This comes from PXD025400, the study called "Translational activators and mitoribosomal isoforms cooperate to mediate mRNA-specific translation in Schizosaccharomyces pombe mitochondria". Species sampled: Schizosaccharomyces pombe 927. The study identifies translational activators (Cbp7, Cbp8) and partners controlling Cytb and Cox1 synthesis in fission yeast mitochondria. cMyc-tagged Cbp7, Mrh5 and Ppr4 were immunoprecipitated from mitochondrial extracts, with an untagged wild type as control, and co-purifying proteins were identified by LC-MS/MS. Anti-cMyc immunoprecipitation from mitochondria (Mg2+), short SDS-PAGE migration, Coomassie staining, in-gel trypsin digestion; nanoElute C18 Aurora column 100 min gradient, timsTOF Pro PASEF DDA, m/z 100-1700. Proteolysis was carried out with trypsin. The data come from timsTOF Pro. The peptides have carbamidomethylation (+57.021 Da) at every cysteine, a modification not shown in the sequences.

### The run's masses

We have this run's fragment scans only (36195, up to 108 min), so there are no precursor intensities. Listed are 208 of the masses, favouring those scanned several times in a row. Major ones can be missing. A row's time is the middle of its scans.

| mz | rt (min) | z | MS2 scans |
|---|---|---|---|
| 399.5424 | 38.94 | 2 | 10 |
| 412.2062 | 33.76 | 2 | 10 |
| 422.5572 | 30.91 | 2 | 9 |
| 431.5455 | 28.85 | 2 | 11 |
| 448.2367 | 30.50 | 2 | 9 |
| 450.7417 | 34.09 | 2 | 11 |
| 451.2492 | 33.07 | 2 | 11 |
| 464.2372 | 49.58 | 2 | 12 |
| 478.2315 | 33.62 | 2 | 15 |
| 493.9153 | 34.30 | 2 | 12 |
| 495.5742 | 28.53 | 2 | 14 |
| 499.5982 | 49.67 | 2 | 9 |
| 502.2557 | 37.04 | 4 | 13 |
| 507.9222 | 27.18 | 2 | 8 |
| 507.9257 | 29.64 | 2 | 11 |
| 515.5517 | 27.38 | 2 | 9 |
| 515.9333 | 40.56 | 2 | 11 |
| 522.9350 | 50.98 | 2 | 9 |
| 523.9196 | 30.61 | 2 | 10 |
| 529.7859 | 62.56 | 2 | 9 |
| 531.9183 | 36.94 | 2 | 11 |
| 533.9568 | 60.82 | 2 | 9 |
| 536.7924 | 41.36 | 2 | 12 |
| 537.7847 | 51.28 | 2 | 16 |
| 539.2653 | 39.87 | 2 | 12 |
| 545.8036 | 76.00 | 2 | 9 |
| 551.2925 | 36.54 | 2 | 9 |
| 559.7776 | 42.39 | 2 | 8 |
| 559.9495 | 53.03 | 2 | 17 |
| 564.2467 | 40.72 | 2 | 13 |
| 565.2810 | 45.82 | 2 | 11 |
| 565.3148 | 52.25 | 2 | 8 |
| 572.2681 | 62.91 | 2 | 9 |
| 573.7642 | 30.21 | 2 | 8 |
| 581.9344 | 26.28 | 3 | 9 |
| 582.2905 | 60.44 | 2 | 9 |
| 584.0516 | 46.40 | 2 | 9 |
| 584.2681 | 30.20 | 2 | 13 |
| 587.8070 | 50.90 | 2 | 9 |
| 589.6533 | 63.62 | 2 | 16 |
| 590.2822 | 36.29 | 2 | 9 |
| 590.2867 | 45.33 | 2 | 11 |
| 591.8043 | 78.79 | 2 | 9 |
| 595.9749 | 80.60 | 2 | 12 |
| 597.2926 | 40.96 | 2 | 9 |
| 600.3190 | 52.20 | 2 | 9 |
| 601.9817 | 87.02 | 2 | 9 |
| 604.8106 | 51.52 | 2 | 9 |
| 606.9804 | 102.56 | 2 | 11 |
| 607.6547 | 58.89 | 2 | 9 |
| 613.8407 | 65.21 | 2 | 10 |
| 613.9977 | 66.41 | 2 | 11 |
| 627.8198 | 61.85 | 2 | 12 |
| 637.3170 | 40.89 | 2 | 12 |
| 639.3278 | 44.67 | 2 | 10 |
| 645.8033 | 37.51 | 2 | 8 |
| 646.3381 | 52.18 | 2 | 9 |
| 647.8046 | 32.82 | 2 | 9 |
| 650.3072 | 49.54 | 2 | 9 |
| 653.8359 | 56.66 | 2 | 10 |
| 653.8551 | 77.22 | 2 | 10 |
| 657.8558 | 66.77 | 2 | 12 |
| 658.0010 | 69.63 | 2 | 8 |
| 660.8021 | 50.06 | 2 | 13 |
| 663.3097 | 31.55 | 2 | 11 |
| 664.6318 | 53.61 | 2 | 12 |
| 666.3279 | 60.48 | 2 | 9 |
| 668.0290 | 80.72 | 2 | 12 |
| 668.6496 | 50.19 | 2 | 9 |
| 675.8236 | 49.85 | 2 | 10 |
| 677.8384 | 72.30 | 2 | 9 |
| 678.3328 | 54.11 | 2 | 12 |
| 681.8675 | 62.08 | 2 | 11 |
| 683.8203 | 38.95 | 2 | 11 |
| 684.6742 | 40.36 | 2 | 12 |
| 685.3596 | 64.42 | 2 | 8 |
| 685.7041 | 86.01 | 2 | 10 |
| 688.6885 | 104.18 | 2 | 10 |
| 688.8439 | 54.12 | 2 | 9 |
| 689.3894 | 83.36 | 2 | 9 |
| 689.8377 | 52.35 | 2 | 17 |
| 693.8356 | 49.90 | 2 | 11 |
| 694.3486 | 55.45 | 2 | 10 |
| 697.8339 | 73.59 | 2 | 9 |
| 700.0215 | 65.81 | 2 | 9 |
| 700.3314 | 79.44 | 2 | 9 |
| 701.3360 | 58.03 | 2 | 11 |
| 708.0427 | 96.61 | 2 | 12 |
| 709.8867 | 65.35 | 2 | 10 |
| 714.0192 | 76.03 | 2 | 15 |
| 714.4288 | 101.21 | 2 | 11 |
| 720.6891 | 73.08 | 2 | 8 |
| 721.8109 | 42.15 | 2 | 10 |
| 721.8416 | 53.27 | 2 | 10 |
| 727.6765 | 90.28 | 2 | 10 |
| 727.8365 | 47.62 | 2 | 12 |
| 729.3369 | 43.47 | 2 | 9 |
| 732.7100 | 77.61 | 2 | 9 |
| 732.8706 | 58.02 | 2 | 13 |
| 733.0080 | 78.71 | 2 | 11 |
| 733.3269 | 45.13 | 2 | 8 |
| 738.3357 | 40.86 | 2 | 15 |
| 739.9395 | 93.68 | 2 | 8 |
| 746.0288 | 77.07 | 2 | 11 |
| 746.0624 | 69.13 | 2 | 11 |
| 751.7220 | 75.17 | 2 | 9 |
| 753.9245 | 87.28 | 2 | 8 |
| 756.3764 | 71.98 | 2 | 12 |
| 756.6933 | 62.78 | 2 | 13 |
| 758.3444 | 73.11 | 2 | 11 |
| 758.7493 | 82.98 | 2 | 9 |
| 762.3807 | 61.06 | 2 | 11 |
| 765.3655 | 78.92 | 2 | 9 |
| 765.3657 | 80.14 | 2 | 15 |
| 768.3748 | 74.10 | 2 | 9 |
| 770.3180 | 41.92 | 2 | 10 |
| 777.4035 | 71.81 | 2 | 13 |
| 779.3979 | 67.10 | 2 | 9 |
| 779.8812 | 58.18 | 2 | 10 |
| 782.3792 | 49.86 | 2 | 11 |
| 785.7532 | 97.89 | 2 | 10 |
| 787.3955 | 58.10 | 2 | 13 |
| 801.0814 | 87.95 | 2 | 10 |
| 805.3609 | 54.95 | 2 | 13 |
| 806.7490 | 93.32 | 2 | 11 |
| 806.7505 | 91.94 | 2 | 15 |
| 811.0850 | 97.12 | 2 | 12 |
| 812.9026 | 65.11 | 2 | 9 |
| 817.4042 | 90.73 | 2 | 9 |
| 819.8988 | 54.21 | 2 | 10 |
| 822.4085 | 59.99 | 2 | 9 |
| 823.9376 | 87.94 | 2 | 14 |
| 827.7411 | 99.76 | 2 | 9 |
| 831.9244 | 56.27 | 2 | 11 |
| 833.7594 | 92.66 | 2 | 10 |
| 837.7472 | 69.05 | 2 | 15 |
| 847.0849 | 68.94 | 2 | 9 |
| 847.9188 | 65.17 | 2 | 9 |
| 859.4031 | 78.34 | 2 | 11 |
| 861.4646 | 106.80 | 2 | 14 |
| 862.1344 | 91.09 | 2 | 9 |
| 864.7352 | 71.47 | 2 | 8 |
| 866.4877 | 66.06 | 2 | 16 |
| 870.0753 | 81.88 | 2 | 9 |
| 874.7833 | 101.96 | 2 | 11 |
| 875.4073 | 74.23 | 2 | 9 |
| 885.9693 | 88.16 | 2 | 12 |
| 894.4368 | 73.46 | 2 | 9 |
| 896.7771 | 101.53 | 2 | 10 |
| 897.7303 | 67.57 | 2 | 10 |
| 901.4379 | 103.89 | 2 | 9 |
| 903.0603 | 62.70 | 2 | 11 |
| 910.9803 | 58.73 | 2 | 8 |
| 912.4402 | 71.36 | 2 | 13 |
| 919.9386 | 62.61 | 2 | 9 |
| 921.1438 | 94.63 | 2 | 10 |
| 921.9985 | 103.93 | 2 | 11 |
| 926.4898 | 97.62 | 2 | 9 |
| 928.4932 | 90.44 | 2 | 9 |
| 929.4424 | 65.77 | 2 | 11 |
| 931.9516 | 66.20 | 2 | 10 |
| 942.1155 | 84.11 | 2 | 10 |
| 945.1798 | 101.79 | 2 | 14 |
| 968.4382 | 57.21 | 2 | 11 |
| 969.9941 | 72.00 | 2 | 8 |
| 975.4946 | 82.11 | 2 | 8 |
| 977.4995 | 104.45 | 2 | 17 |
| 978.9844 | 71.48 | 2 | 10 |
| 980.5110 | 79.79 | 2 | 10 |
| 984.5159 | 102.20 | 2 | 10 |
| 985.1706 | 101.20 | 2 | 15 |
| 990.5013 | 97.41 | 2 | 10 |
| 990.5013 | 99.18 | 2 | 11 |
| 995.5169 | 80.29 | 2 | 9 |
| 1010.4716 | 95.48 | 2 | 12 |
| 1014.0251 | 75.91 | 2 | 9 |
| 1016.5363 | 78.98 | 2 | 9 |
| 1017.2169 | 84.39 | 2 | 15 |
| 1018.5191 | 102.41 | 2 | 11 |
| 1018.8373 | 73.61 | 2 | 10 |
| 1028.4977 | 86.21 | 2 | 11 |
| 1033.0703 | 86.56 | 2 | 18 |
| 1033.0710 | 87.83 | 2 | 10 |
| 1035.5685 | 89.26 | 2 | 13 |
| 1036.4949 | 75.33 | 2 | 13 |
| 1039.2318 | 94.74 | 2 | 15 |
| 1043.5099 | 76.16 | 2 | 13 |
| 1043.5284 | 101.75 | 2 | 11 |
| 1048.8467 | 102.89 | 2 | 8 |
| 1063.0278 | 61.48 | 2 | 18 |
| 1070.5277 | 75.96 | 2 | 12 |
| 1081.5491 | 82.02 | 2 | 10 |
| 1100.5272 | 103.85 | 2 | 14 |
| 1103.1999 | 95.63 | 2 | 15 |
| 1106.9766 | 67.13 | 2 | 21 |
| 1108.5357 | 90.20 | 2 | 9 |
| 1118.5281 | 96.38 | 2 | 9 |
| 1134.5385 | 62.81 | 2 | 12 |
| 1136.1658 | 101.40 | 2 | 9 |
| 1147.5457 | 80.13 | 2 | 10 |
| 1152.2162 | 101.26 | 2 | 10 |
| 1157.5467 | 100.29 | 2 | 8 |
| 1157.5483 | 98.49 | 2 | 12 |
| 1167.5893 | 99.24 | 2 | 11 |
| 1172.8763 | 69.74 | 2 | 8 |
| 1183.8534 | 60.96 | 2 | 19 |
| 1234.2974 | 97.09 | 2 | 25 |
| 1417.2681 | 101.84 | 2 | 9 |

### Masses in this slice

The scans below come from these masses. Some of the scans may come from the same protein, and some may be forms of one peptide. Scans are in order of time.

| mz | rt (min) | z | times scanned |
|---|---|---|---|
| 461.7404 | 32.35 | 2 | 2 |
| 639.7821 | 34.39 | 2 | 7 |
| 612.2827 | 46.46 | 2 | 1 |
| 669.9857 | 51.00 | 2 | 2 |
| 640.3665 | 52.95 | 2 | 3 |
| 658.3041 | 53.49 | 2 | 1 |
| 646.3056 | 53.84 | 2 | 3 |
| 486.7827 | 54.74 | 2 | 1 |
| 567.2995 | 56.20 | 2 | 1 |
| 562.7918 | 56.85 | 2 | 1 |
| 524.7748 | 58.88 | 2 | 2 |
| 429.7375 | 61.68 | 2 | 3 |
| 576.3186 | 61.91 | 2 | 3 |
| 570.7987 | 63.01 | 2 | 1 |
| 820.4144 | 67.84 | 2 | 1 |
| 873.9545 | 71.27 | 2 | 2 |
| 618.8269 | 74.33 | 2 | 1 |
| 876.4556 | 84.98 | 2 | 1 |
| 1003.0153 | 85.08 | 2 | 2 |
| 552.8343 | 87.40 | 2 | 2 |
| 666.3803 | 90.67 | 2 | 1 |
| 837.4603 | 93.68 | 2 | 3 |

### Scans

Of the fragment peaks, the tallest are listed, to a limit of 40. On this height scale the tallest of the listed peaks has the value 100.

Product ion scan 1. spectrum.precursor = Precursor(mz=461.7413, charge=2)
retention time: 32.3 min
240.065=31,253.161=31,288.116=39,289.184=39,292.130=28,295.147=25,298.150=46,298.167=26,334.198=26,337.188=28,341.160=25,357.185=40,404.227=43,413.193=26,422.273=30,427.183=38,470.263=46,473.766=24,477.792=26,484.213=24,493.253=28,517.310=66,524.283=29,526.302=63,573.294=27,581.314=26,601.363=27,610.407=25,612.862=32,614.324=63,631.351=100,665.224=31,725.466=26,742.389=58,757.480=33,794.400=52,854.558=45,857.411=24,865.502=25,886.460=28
Annotated peaks: y_4 (404.227), y_5 (517.310), y_6 (631.351), b_2 (292.130), y_6-NH3 (614.324), y_7-NH3 (742.389)
Top hit: YQNLAGTR, probable, 90%
From: Mitochondrial intermediate peptidase (oct1, Q10415)

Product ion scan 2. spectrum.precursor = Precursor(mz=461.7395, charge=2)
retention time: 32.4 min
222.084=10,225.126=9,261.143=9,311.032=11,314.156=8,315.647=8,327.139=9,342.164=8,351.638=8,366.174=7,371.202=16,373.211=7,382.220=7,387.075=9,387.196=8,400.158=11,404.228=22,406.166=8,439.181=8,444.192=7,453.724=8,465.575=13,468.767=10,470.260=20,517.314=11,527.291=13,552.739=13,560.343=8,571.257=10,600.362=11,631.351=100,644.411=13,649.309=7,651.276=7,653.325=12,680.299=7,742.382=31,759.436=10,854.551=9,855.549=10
Same precursor as scan 1 and at about the same time. The peaks in common include that scan's y_4, y_5 and y_6.
Annotated peaks: y_4 (404.228), y_5 (517.314), y_6 (631.351), b_3 (406.166), y_4-NH3 (387.196), y_7-NH3 (742.382), y_7-H2O^2+ (371.202)
Top hit: YQNLAGTR, probable, 90%
From: Mitochondrial intermediate peptidase (oct1, Q10415)

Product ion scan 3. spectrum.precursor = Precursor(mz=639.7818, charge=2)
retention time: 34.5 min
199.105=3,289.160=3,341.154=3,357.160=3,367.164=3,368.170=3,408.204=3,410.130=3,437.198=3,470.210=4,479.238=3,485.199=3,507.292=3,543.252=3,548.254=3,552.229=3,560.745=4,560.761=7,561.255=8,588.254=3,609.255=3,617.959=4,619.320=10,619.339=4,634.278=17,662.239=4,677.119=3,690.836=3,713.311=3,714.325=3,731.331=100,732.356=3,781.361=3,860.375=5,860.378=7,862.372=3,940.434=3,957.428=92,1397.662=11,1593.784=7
Annotated peaks: y_2 (289.160), y_5 (634.278), y_6 (731.331), y_7 (860.375), y_8 (957.428), y_9^2+ (560.745), y_6-H2O^2+ (357.160), y_8-H2O^2+ (470.210), y_9-NH3^2+ (552.229)
Top hit: ASYPEPSEENR, secure, 99%
From: Uncharacterized protein C1840.07c (SPCC1840.07c, O74480)

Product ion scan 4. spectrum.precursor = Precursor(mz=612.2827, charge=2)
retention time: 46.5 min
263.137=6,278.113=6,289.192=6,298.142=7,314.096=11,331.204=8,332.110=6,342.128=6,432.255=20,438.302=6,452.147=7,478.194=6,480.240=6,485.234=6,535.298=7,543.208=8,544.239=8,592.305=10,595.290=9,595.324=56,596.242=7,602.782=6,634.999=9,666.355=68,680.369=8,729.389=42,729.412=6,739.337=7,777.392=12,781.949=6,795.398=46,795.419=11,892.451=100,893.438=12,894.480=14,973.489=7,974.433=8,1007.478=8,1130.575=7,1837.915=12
Annotated peaks: y_4 (432.255), y_5 (595.324), y_6 (666.355), y_7 (795.398), y_8 (892.451), y_9 (1007.478), b_3 (332.110), y_7-H2O (777.392), b_3-H2O (314.096), int. PEA (298.142), int. DPE (342.128)
Top hit: DTDPEAYTVGR, secure, 99%
From: Mitochondrial intermediate peptidase (oct1, Q10415)

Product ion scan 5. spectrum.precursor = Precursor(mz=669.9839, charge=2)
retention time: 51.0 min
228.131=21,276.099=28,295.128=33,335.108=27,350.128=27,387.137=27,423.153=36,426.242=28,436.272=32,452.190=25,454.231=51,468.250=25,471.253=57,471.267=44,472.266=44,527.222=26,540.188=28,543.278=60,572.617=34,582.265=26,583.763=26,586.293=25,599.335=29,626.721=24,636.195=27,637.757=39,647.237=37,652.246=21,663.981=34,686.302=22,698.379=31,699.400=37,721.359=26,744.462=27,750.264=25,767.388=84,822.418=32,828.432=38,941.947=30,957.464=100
Annotated peaks: none
Top hit: no reliable match

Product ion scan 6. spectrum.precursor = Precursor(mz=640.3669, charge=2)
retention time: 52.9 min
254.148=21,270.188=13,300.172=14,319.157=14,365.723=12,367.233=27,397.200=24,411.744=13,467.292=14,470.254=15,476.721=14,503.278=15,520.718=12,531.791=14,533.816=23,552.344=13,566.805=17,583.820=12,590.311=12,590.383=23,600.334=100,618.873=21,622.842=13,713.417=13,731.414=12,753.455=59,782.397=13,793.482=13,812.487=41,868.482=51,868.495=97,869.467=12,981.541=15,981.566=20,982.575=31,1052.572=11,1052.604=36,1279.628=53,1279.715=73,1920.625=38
Annotated peaks: y_6 (753.455), y_7 (868.482), y_8 (981.566), y_9 (1052.604)
Top hit: LNAIDYTTLKK, secure, 99%
From: Probable CAAX prenyl protease 1 (SPAC3H1.05, Q10071)

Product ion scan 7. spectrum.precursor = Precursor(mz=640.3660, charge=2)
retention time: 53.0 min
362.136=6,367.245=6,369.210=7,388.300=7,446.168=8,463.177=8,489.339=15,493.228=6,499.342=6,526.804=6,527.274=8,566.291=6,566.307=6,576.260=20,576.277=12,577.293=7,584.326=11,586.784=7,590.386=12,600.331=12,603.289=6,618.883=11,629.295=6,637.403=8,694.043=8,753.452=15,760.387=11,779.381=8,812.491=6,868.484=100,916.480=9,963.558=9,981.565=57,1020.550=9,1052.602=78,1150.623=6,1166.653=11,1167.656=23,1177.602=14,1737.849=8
The same precursor as scan 6 and at about the same time. The peaks in common include that scan's y_6, y_7, y_8 and y_9.
Annotated peaks: y_4 (489.339), y_5 (590.386), y_6 (753.452), y_7 (868.484), y_8 (981.565), y_9 (1052.602), y_9^2+ (526.804), y_10 (1166.653), b_5 (527.274), y_8-H2O (963.558), int. IDYT (493.228)
Top hit: LNAIDYTTLKK, secure, 99%
From: Probable CAAX prenyl protease 1 (SPAC3H1.05, Q10071)

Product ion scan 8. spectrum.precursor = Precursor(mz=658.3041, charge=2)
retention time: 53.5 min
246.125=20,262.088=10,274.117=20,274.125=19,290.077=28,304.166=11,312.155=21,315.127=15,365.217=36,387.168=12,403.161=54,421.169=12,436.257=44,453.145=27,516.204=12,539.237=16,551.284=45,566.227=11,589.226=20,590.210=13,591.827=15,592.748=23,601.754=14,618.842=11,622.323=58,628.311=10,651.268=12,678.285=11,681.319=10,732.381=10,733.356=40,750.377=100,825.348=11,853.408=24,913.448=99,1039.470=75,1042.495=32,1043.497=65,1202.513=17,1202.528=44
Annotated peaks: y_3 (365.217), y_4 (436.257), y_5 (551.284), y_6 (622.323), y_7 (750.377), y_8 (913.448), y_9 (1042.495), y_10 (1202.513), y_10^2+ (601.754), b_2 (274.125), b_3 (403.161), b_4 (566.227), y_7-H2O (732.381), y_7-NH3 (733.356), y_10-H2O^2+ (592.748), a_2 (246.125), int. EYQ (421.169), int. CEY (453.145)
Top hit: LCEYQADAFAK, secure, 99%
From: Probable CAAX prenyl protease 1 (SPAC3H1.05, Q10071)

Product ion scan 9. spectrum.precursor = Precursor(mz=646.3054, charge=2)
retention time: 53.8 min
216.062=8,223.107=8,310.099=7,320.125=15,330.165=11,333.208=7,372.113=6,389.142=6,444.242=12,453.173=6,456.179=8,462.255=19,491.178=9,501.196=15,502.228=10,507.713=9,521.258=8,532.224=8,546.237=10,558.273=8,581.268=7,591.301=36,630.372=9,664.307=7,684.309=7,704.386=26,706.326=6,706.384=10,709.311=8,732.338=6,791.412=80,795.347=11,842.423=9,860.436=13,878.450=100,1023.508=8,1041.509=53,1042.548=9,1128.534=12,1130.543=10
Annotated peaks: y_3 (333.208), y_4 (462.255), y_5 (591.301), y_6 (704.386), y_7 (791.412), y_8 (878.450), y_9 (1041.509), y_9^2+ (521.258), y_10 (1128.534), b_4 (501.196), y_4-H2O (444.242), y_8-H2O (860.436), y_9-H2O (1023.508), a_2 (223.107), int. SIE (330.165)
Top hit: YSYSSIEEVSK, secure, 99%
From: Uncharacterized membrane protein C338.18 (SPCC338.18, O74992)

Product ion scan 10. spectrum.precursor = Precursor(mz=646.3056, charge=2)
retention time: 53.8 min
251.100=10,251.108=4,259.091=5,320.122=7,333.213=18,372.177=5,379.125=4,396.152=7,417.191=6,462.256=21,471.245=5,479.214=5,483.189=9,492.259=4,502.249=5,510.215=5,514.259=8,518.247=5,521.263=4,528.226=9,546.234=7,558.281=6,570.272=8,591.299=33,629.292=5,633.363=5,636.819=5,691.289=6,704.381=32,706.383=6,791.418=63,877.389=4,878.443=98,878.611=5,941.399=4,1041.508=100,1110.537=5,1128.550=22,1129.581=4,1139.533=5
The same precursor as scan 9 and at about the same time. Shared peaks include scan 9's y_4, y_5, y_6, y_7, y_8, y_9, y_9^2+ and y_10.
Annotated peaks: y_3 (333.213), y_4 (462.256), y_5 (591.299), y_6 (704.381), y_7 (791.418), y_8 (878.443), y_9 (1041.508), y_9^2+ (521.263), y_10 (1128.550), b_2 (251.100), y_10-H2O (1110.537), b_3-H2O (396.152), b_4-H2O (483.189), b_8-H2O (941.399), int. EE (259.091), int. IEE (372.177), int. IEEV (471.245)
Top hit: YSYSSIEEVSK, secure, 99%
From: Uncharacterized membrane protein C338.18 (SPCC338.18, O74992)

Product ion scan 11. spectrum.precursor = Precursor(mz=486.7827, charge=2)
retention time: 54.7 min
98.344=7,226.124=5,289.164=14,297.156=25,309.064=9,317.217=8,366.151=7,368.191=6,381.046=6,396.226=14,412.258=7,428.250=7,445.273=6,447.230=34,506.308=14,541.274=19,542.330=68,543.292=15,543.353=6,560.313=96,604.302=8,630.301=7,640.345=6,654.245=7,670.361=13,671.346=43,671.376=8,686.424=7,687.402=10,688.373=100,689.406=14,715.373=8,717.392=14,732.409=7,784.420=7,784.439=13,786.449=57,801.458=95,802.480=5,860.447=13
Annotated peaks: y_3 (317.217), y_4 (445.273), y_5 (542.330), y_6 (689.406), y_7 (786.449), y_4-NH3 (428.250)
Top hit: SVPFPQAVK, probable, 95%
From: KRR1 small subunit processome component homolog (mis3, O74777)
Probable second peptide in the scan: GILQLNSAR/2 at m/z 486.29, with b_4 (412.258), y_4 (447.230), y_5 (560.313), y_6 (688.373), y_7 (801.458)

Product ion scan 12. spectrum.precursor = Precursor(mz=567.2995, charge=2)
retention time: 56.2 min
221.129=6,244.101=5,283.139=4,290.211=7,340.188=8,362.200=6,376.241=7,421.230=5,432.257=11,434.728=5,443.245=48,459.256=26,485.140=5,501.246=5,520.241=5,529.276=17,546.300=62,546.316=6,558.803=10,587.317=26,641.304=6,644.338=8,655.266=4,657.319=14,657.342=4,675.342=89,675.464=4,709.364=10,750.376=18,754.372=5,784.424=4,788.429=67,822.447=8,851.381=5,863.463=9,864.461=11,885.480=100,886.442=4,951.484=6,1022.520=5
Annotated peaks: y_4 (432.257), y_5 (546.300), y_6 (675.342), y_7 (788.429), y_8 (885.480), y_8^2+ (443.245), b_4 (459.256), y_5-NH3 (529.276), y_8-NH3^2+ (434.728), a_2 (221.129), int. PLE (340.188)
Top hit: FTPLENGSLR, secure, 99%
From: Probable CAAX prenyl protease 1 (SPAC3H1.05, Q10071)

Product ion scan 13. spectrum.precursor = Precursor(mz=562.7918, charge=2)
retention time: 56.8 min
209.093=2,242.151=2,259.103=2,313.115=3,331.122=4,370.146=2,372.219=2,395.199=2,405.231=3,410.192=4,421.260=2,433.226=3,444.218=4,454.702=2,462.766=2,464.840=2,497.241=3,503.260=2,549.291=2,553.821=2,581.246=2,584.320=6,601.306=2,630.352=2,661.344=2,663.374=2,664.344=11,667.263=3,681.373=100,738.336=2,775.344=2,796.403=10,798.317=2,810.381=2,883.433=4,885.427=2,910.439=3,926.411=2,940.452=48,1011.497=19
Annotated peaks: y_3 (421.260), y_4 (584.320), y_5 (681.373), y_6 (796.403), y_7 (883.433), y_8 (940.452), y_9 (1011.497), b_3 (242.151), b_5 (444.218), y_5-NH3 (664.344), y_9-H2O^2+ (497.241)
Top hit: LAGSDPYFVR, secure, 99%
From: Mitochondrial intermediate peptidase (oct1, Q10415)

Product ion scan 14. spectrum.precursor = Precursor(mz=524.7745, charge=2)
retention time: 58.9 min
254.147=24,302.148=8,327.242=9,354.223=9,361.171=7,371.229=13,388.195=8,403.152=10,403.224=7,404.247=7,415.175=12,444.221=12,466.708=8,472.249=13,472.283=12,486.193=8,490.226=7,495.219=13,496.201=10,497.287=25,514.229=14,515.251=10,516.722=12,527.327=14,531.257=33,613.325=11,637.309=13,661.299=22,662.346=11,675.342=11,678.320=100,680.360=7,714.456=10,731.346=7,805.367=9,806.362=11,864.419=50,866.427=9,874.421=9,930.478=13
Annotated peaks: y_4 (444.221), y_5 (531.257), y_6 (678.320), y_8 (864.419), b_4 (371.229), b_9 (874.421), y_5-NH3 (514.229), y_6-NH3 (661.299), b_3-H2O (254.147)
Top hit: ALSVFSPDGR, secure, 99%
From: Probable proteasome subunit alpha type-4 (pre6, Q10329)

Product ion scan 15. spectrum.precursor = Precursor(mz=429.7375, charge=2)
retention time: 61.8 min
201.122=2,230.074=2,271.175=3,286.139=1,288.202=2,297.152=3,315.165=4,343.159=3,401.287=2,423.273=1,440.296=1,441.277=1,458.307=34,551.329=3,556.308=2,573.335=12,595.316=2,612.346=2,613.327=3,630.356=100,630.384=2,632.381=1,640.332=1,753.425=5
Annotated peaks: y_2 (288.202), y_3 (401.287), y_4 (458.307), y_5 (573.335), y_6 (630.356), b_3 (286.139), y_2-NH3 (271.175), y_4-H2O (440.296), y_4-NH3 (441.277), y_5-NH3 (556.308), y_6-H2O (612.346), y_6-NH3 (613.327), a_2 (201.122), int. LGDG (343.159)
Top hit: DLGDGLIR, secure, 99%
From: Probable CAAX prenyl protease 1 (SPAC3H1.05, Q10071)

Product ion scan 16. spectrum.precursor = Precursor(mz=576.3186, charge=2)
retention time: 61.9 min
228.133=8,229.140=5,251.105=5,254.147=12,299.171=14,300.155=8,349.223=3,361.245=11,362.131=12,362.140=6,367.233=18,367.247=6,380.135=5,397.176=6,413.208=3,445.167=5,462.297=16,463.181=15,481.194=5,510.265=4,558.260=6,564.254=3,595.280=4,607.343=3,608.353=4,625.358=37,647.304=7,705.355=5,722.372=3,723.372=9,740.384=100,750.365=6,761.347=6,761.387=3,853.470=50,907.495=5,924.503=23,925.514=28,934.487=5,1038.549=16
Relative to scan 7, this peptide measures about 128.09 Da lighter. Shifted by that mass: scan 7's y_4 to 361.245 (y_3 here), y_5 to 462.297 (y_4 here), y_6 to 625.358 (y_5 here), y_7 to 740.384 (y_6 here), y_8 to 853.470 (y_7 here).
Annotated peaks: y_3 (361.245), y_4 (462.297), y_5 (625.358), y_6 (740.384), y_7 (853.470), y_8 (924.503), y_9 (1038.549), b_2 (228.133), b_3 (299.171), y_5-H2O (607.343), y_6-H2O (722.372), int. AID (300.155), int. DYTT (481.194)
Top hit: LNAIDYTTLK, secure, 99%
From: Probable CAAX prenyl protease 1 (SPAC3H1.05, Q10071)

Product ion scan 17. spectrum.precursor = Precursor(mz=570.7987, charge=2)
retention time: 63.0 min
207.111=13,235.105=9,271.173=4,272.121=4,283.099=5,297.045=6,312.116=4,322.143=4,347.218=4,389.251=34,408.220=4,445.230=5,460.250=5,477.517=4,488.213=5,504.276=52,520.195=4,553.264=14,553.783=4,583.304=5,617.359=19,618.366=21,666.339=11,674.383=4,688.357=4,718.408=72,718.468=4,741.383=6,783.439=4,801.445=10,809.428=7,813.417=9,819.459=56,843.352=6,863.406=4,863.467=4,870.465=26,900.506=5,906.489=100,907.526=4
Annotated peaks: y_3 (389.251), y_4 (504.276), y_5 (617.359), y_6 (718.408), y_7 (819.459), y_8 (906.489), b_2 (235.105), b_3 (322.143), y_2-NH3 (271.173), y_7-H2O (801.445), y_8-NH3^2+ (445.230), a_2 (207.111)
Top hit: SFSTTLDTLR, secure, 99%
From: Siderophore iron transporter 1 (str1, O74395)

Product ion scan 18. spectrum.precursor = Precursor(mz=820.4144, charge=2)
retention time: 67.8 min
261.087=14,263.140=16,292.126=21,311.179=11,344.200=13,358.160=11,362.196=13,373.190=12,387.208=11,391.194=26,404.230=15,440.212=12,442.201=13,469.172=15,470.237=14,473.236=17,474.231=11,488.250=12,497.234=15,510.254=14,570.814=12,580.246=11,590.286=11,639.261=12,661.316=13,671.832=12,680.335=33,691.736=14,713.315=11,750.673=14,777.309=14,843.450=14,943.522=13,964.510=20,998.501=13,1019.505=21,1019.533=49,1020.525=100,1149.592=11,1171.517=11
Annotated peaks: y_3 (404.230), y_9 (1019.533), b_2 (263.140), b_3 (391.194), y_3-NH3 (387.208), y_12-H2O^2+ (680.335), b_3-H2O (373.190), b_4-H2O (474.231)
Top hit: VYQTEPAGIYNAWK, probable, 90%
From: Probable proteasome subunit alpha type-4 (pre6, Q10329)

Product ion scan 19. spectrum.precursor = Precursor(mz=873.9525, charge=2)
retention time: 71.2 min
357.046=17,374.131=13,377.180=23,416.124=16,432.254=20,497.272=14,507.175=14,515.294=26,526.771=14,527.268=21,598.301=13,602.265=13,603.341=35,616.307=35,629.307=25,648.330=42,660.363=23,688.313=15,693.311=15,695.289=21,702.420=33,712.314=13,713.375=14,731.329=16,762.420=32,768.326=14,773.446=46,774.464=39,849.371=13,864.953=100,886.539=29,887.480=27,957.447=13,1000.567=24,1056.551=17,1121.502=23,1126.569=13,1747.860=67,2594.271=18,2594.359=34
Annotated peaks: y_5 (603.341), y_6 (702.420), y_7 (773.446), y_8 (886.539), y_9 (1000.567), b_8-NH3 (957.447), b_10-H2O (1126.569), prec-H2O^2+ (864.953)
Top hit: QIFDDQNIAVNQITK, probable, 90%
From: Mitochondrial intermediate peptidase (oct1, Q10415)

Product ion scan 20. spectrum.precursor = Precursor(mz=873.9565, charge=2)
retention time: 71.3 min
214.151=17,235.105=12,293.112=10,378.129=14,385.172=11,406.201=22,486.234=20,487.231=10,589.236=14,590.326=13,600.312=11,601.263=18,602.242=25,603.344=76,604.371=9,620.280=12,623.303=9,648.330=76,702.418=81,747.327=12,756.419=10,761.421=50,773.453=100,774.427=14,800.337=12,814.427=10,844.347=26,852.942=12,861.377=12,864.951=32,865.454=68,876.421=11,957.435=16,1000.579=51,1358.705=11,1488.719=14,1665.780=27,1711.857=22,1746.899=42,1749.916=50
Same precursor as scan 19 and at about the same time. Recurring here: that scan's y_5, y_6, y_7 and y_9.
Annotated peaks: y_5 (603.344), y_6 (702.418), y_7 (773.453), y_9 (1000.579), y_12 (1358.705), b_6 (747.327), b_7 (861.377), y_7-NH3 (756.419), y_13-NH3 (1488.719), b_4-H2O (486.234), b_5-H2O (601.263), b_5-NH3 (602.242), b_7-NH3 (844.347), b_8-NH3 (957.435), prec-H2O^2+ (864.951), prec-NH3^2+ (865.454), prec (1746.899), int. FDD (378.129)
Top hit: QIFDDQNIAVNQITK, probable, 90%
From: Mitochondrial intermediate peptidase (oct1, Q10415)

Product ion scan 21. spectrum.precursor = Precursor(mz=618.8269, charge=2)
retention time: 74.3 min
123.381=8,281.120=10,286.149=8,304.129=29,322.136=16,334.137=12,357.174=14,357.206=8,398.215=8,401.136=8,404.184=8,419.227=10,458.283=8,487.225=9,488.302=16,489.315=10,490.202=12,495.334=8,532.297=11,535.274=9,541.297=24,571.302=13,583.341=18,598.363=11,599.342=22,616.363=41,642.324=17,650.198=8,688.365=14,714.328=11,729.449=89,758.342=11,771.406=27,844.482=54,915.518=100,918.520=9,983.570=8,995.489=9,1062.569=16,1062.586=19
Annotated peaks: y_4 (488.302), y_5 (616.363), y_6 (729.449), y_7 (844.482), y_8 (915.518), y_9 (1062.586), b_3 (322.136), y_5-H2O (598.363), y_5-NH3 (599.342), b_3-H2O (304.129), b_5-H2O (490.202), int. FAD (334.137), int. DLQ (357.174)
Top hit: SSFADLQLIDK, secure, 99%
From: Mitochondrial intermediate peptidase (oct1, Q10415)

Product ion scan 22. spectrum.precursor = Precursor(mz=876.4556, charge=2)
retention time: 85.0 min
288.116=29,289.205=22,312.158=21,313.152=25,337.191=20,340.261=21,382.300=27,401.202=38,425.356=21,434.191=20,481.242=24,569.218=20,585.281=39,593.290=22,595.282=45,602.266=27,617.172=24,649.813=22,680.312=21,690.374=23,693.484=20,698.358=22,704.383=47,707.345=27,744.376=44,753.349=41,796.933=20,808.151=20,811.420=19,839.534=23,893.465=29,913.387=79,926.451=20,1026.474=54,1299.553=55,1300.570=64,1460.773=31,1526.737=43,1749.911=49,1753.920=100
Annotated peaks: y_5 (595.282), y_7 (753.349), y_8 (913.387), y_9 (1026.474), y_12 (1299.553), b_3 (340.261), b_8 (839.534)
Top hit: ILLIDTGLCSAYAGER, probable, 90%
From: Uncharacterized protein C1840.07c (SPCC1840.07c, O74480)

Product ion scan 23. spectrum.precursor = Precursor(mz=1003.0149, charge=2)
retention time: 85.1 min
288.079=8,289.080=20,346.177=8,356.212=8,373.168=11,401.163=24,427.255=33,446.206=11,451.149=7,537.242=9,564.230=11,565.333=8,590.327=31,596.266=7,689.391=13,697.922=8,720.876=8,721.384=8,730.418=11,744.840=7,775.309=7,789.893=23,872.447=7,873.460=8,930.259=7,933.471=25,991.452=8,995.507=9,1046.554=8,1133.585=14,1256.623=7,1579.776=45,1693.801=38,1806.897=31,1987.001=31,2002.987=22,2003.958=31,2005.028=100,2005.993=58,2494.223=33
Annotated peaks: y_5 (590.327), y_6 (689.391), y_8 (933.471), y_9 (1046.554), y_10 (1133.585), y_14^2+ (789.893), y_15 (1693.801), y_16 (1806.897), b_4 (427.255), b_8 (872.447), prec (2005.028), int. PSFN (446.206)
Top hit: VVLDPSFNSIDEVTNVTR, probable, 90%
From: Mitochondrial intermediate peptidase (oct1, Q10415)

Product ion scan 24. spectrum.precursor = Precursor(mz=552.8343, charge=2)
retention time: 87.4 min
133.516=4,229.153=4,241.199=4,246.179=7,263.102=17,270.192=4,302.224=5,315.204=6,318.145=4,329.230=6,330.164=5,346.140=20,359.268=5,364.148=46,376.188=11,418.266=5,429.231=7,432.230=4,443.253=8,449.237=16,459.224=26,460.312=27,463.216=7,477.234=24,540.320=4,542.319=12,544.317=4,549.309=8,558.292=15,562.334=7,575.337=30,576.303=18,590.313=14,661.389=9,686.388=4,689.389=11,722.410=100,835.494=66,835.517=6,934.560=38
Annotated peaks: y_2 (246.179), y_3 (359.268), y_4 (460.312), y_5 (575.337), y_6 (722.410), y_7 (835.494), y_8 (934.560), y_2-NH3 (229.153), prec-NH3^2+ (544.317), int. FD (263.102), int. DTL (330.164), int. FDT-H2O (346.140), int. FDT (364.148), int. LFD (376.188), int. DTLV (429.231), int. LFDT (477.234)
Top hit: GIVLFDTLVK, secure, 99%
From: Probable CAAX prenyl protease 1 (SPAC3H1.05, Q10071)

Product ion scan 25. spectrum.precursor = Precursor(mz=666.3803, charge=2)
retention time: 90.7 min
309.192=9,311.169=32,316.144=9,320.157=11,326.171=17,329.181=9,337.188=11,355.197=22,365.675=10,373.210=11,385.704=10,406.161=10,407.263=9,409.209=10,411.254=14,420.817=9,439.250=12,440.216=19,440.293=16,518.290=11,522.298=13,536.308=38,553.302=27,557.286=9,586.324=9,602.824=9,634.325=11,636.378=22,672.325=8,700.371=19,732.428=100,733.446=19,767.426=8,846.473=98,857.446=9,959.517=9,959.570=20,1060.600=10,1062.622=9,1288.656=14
Annotated peaks: y_3 (407.263), y_4 (536.308), y_6 (732.428), y_7 (846.473), y_8 (959.570), y_9 (1060.600), b_4 (373.210), y_4-H2O (518.290), y_9-NH3^2+ (522.298), b_4-H2O (355.197), int. NPV (311.169), int. PVE (326.171), int. TIN (329.181), int. NPVE (440.216), int. PVELF (586.324)
Top hit: GTLTINPVELFK, secure, 99%
From: Siderophore iron transporter 1 (str1, O74395)

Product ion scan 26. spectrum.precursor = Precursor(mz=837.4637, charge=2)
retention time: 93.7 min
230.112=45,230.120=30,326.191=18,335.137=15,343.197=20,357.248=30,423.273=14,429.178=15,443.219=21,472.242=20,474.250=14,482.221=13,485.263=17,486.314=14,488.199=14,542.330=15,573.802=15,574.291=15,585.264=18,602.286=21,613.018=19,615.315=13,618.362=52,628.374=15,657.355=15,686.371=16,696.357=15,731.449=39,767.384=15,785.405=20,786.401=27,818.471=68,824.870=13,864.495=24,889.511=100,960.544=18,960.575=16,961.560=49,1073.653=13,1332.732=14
Annotated peaks: y_3 (357.248), y_5 (618.362), y_6 (731.449), y_7 (818.471), y_8 (889.511), y_9 (960.544), y_10 (1073.653), b_2 (230.112), b_3 (343.197), b_4 (472.242), b_7 (785.405), y_12-H2O^2+ (657.355), b_6-H2O (696.357), b_7-H2O (767.384), int. IEEL (485.263)
Top hit: TQIEELAASINFPLK, secure, 99%
From: Probable CAAX prenyl protease 1 (SPAC3H1.05, Q10071)

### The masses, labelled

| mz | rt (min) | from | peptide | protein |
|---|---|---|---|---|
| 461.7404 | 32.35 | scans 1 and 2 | YQNLAGTR | oct1 |
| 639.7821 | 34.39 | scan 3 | ASYPEPSEENR | SPCC1840.07c |
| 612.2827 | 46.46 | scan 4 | DTDPEAYTVGR | oct1 |
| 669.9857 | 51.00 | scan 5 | not assigned | - |
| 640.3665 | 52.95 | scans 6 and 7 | LNAIDYTTLKK | SPAC3H1.05 |
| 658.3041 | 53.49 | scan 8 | LCEYQADAFAK | SPAC3H1.05 |
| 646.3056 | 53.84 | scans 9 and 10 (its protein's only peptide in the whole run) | YSYSSIEEVSK | SPCC338.18 (rests on one peptide) |
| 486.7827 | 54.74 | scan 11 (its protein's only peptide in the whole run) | SVPFPQAVK | mis3 (rests on one peptide) |
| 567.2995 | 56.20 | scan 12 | FTPLENGSLR | SPAC3H1.05 |
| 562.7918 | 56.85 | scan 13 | LAGSDPYFVR | oct1 |
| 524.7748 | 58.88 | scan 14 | ALSVFSPDGR | pre6 |
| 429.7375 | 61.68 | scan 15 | DLGDGLIR | SPAC3H1.05 |
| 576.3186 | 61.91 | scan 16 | LNAIDYTTLK | SPAC3H1.05 |
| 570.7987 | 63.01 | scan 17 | SFSTTLDTLR | str1 |
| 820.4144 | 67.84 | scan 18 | VYQTEPAGIYNAWK | pre6 |
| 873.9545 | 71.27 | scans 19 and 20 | QIFDDQNIAVNQITK | oct1 |
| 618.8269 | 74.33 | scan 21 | SSFADLQLIDK | oct1 |
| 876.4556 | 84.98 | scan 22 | ILLIDTGLCSAYAGER | SPCC1840.07c |
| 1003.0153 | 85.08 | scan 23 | VVLDPSFNSIDEVTNVTR | oct1 |
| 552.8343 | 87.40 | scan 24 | GIVLFDTLVK | SPAC3H1.05 |
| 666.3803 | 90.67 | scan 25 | GTLTINPVELFK | str1 |
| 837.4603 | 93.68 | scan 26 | TQIEELAASINFPLK | SPAC3H1.05 |

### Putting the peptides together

- Scans 1, 2, 4, 13, 19, 20, 21 and 23: 6 peptides of Mitochondrial intermediate peptidase (oct1, Q10415). These scans cover residues 43-57, 178-188, 242-251, 318-328, 559-566 and 639-656 of its 762 residues.
- Scans 3 and 22: 2 peptides of Uncharacterized protein C1840.07c (SPCC1840.07c, O74480). These scans cover residues 156-166 and 292-307 of its 332 residues.
- Scans 6, 7, 8, 12, 15, 16, 24 and 26: 7 peptides of Probable CAAX prenyl protease 1 (SPAC3H1.05, Q10071). These scans cover residues 260-284, 310-319, 409-419, 426-433 and 462-472 of its 474 residues.
- Scans 14 and 18: 2 peptides of Probable proteasome subunit alpha type-4 (pre6, Q10329). These scans cover residues 7-16 and 146-159 of its 259 residues.
- Scans 17 and 25: 2 peptides of Siderophore iron transporter 1 (str1, O74395). These scans cover residues 5-14 and 284-295 of its 612 residues.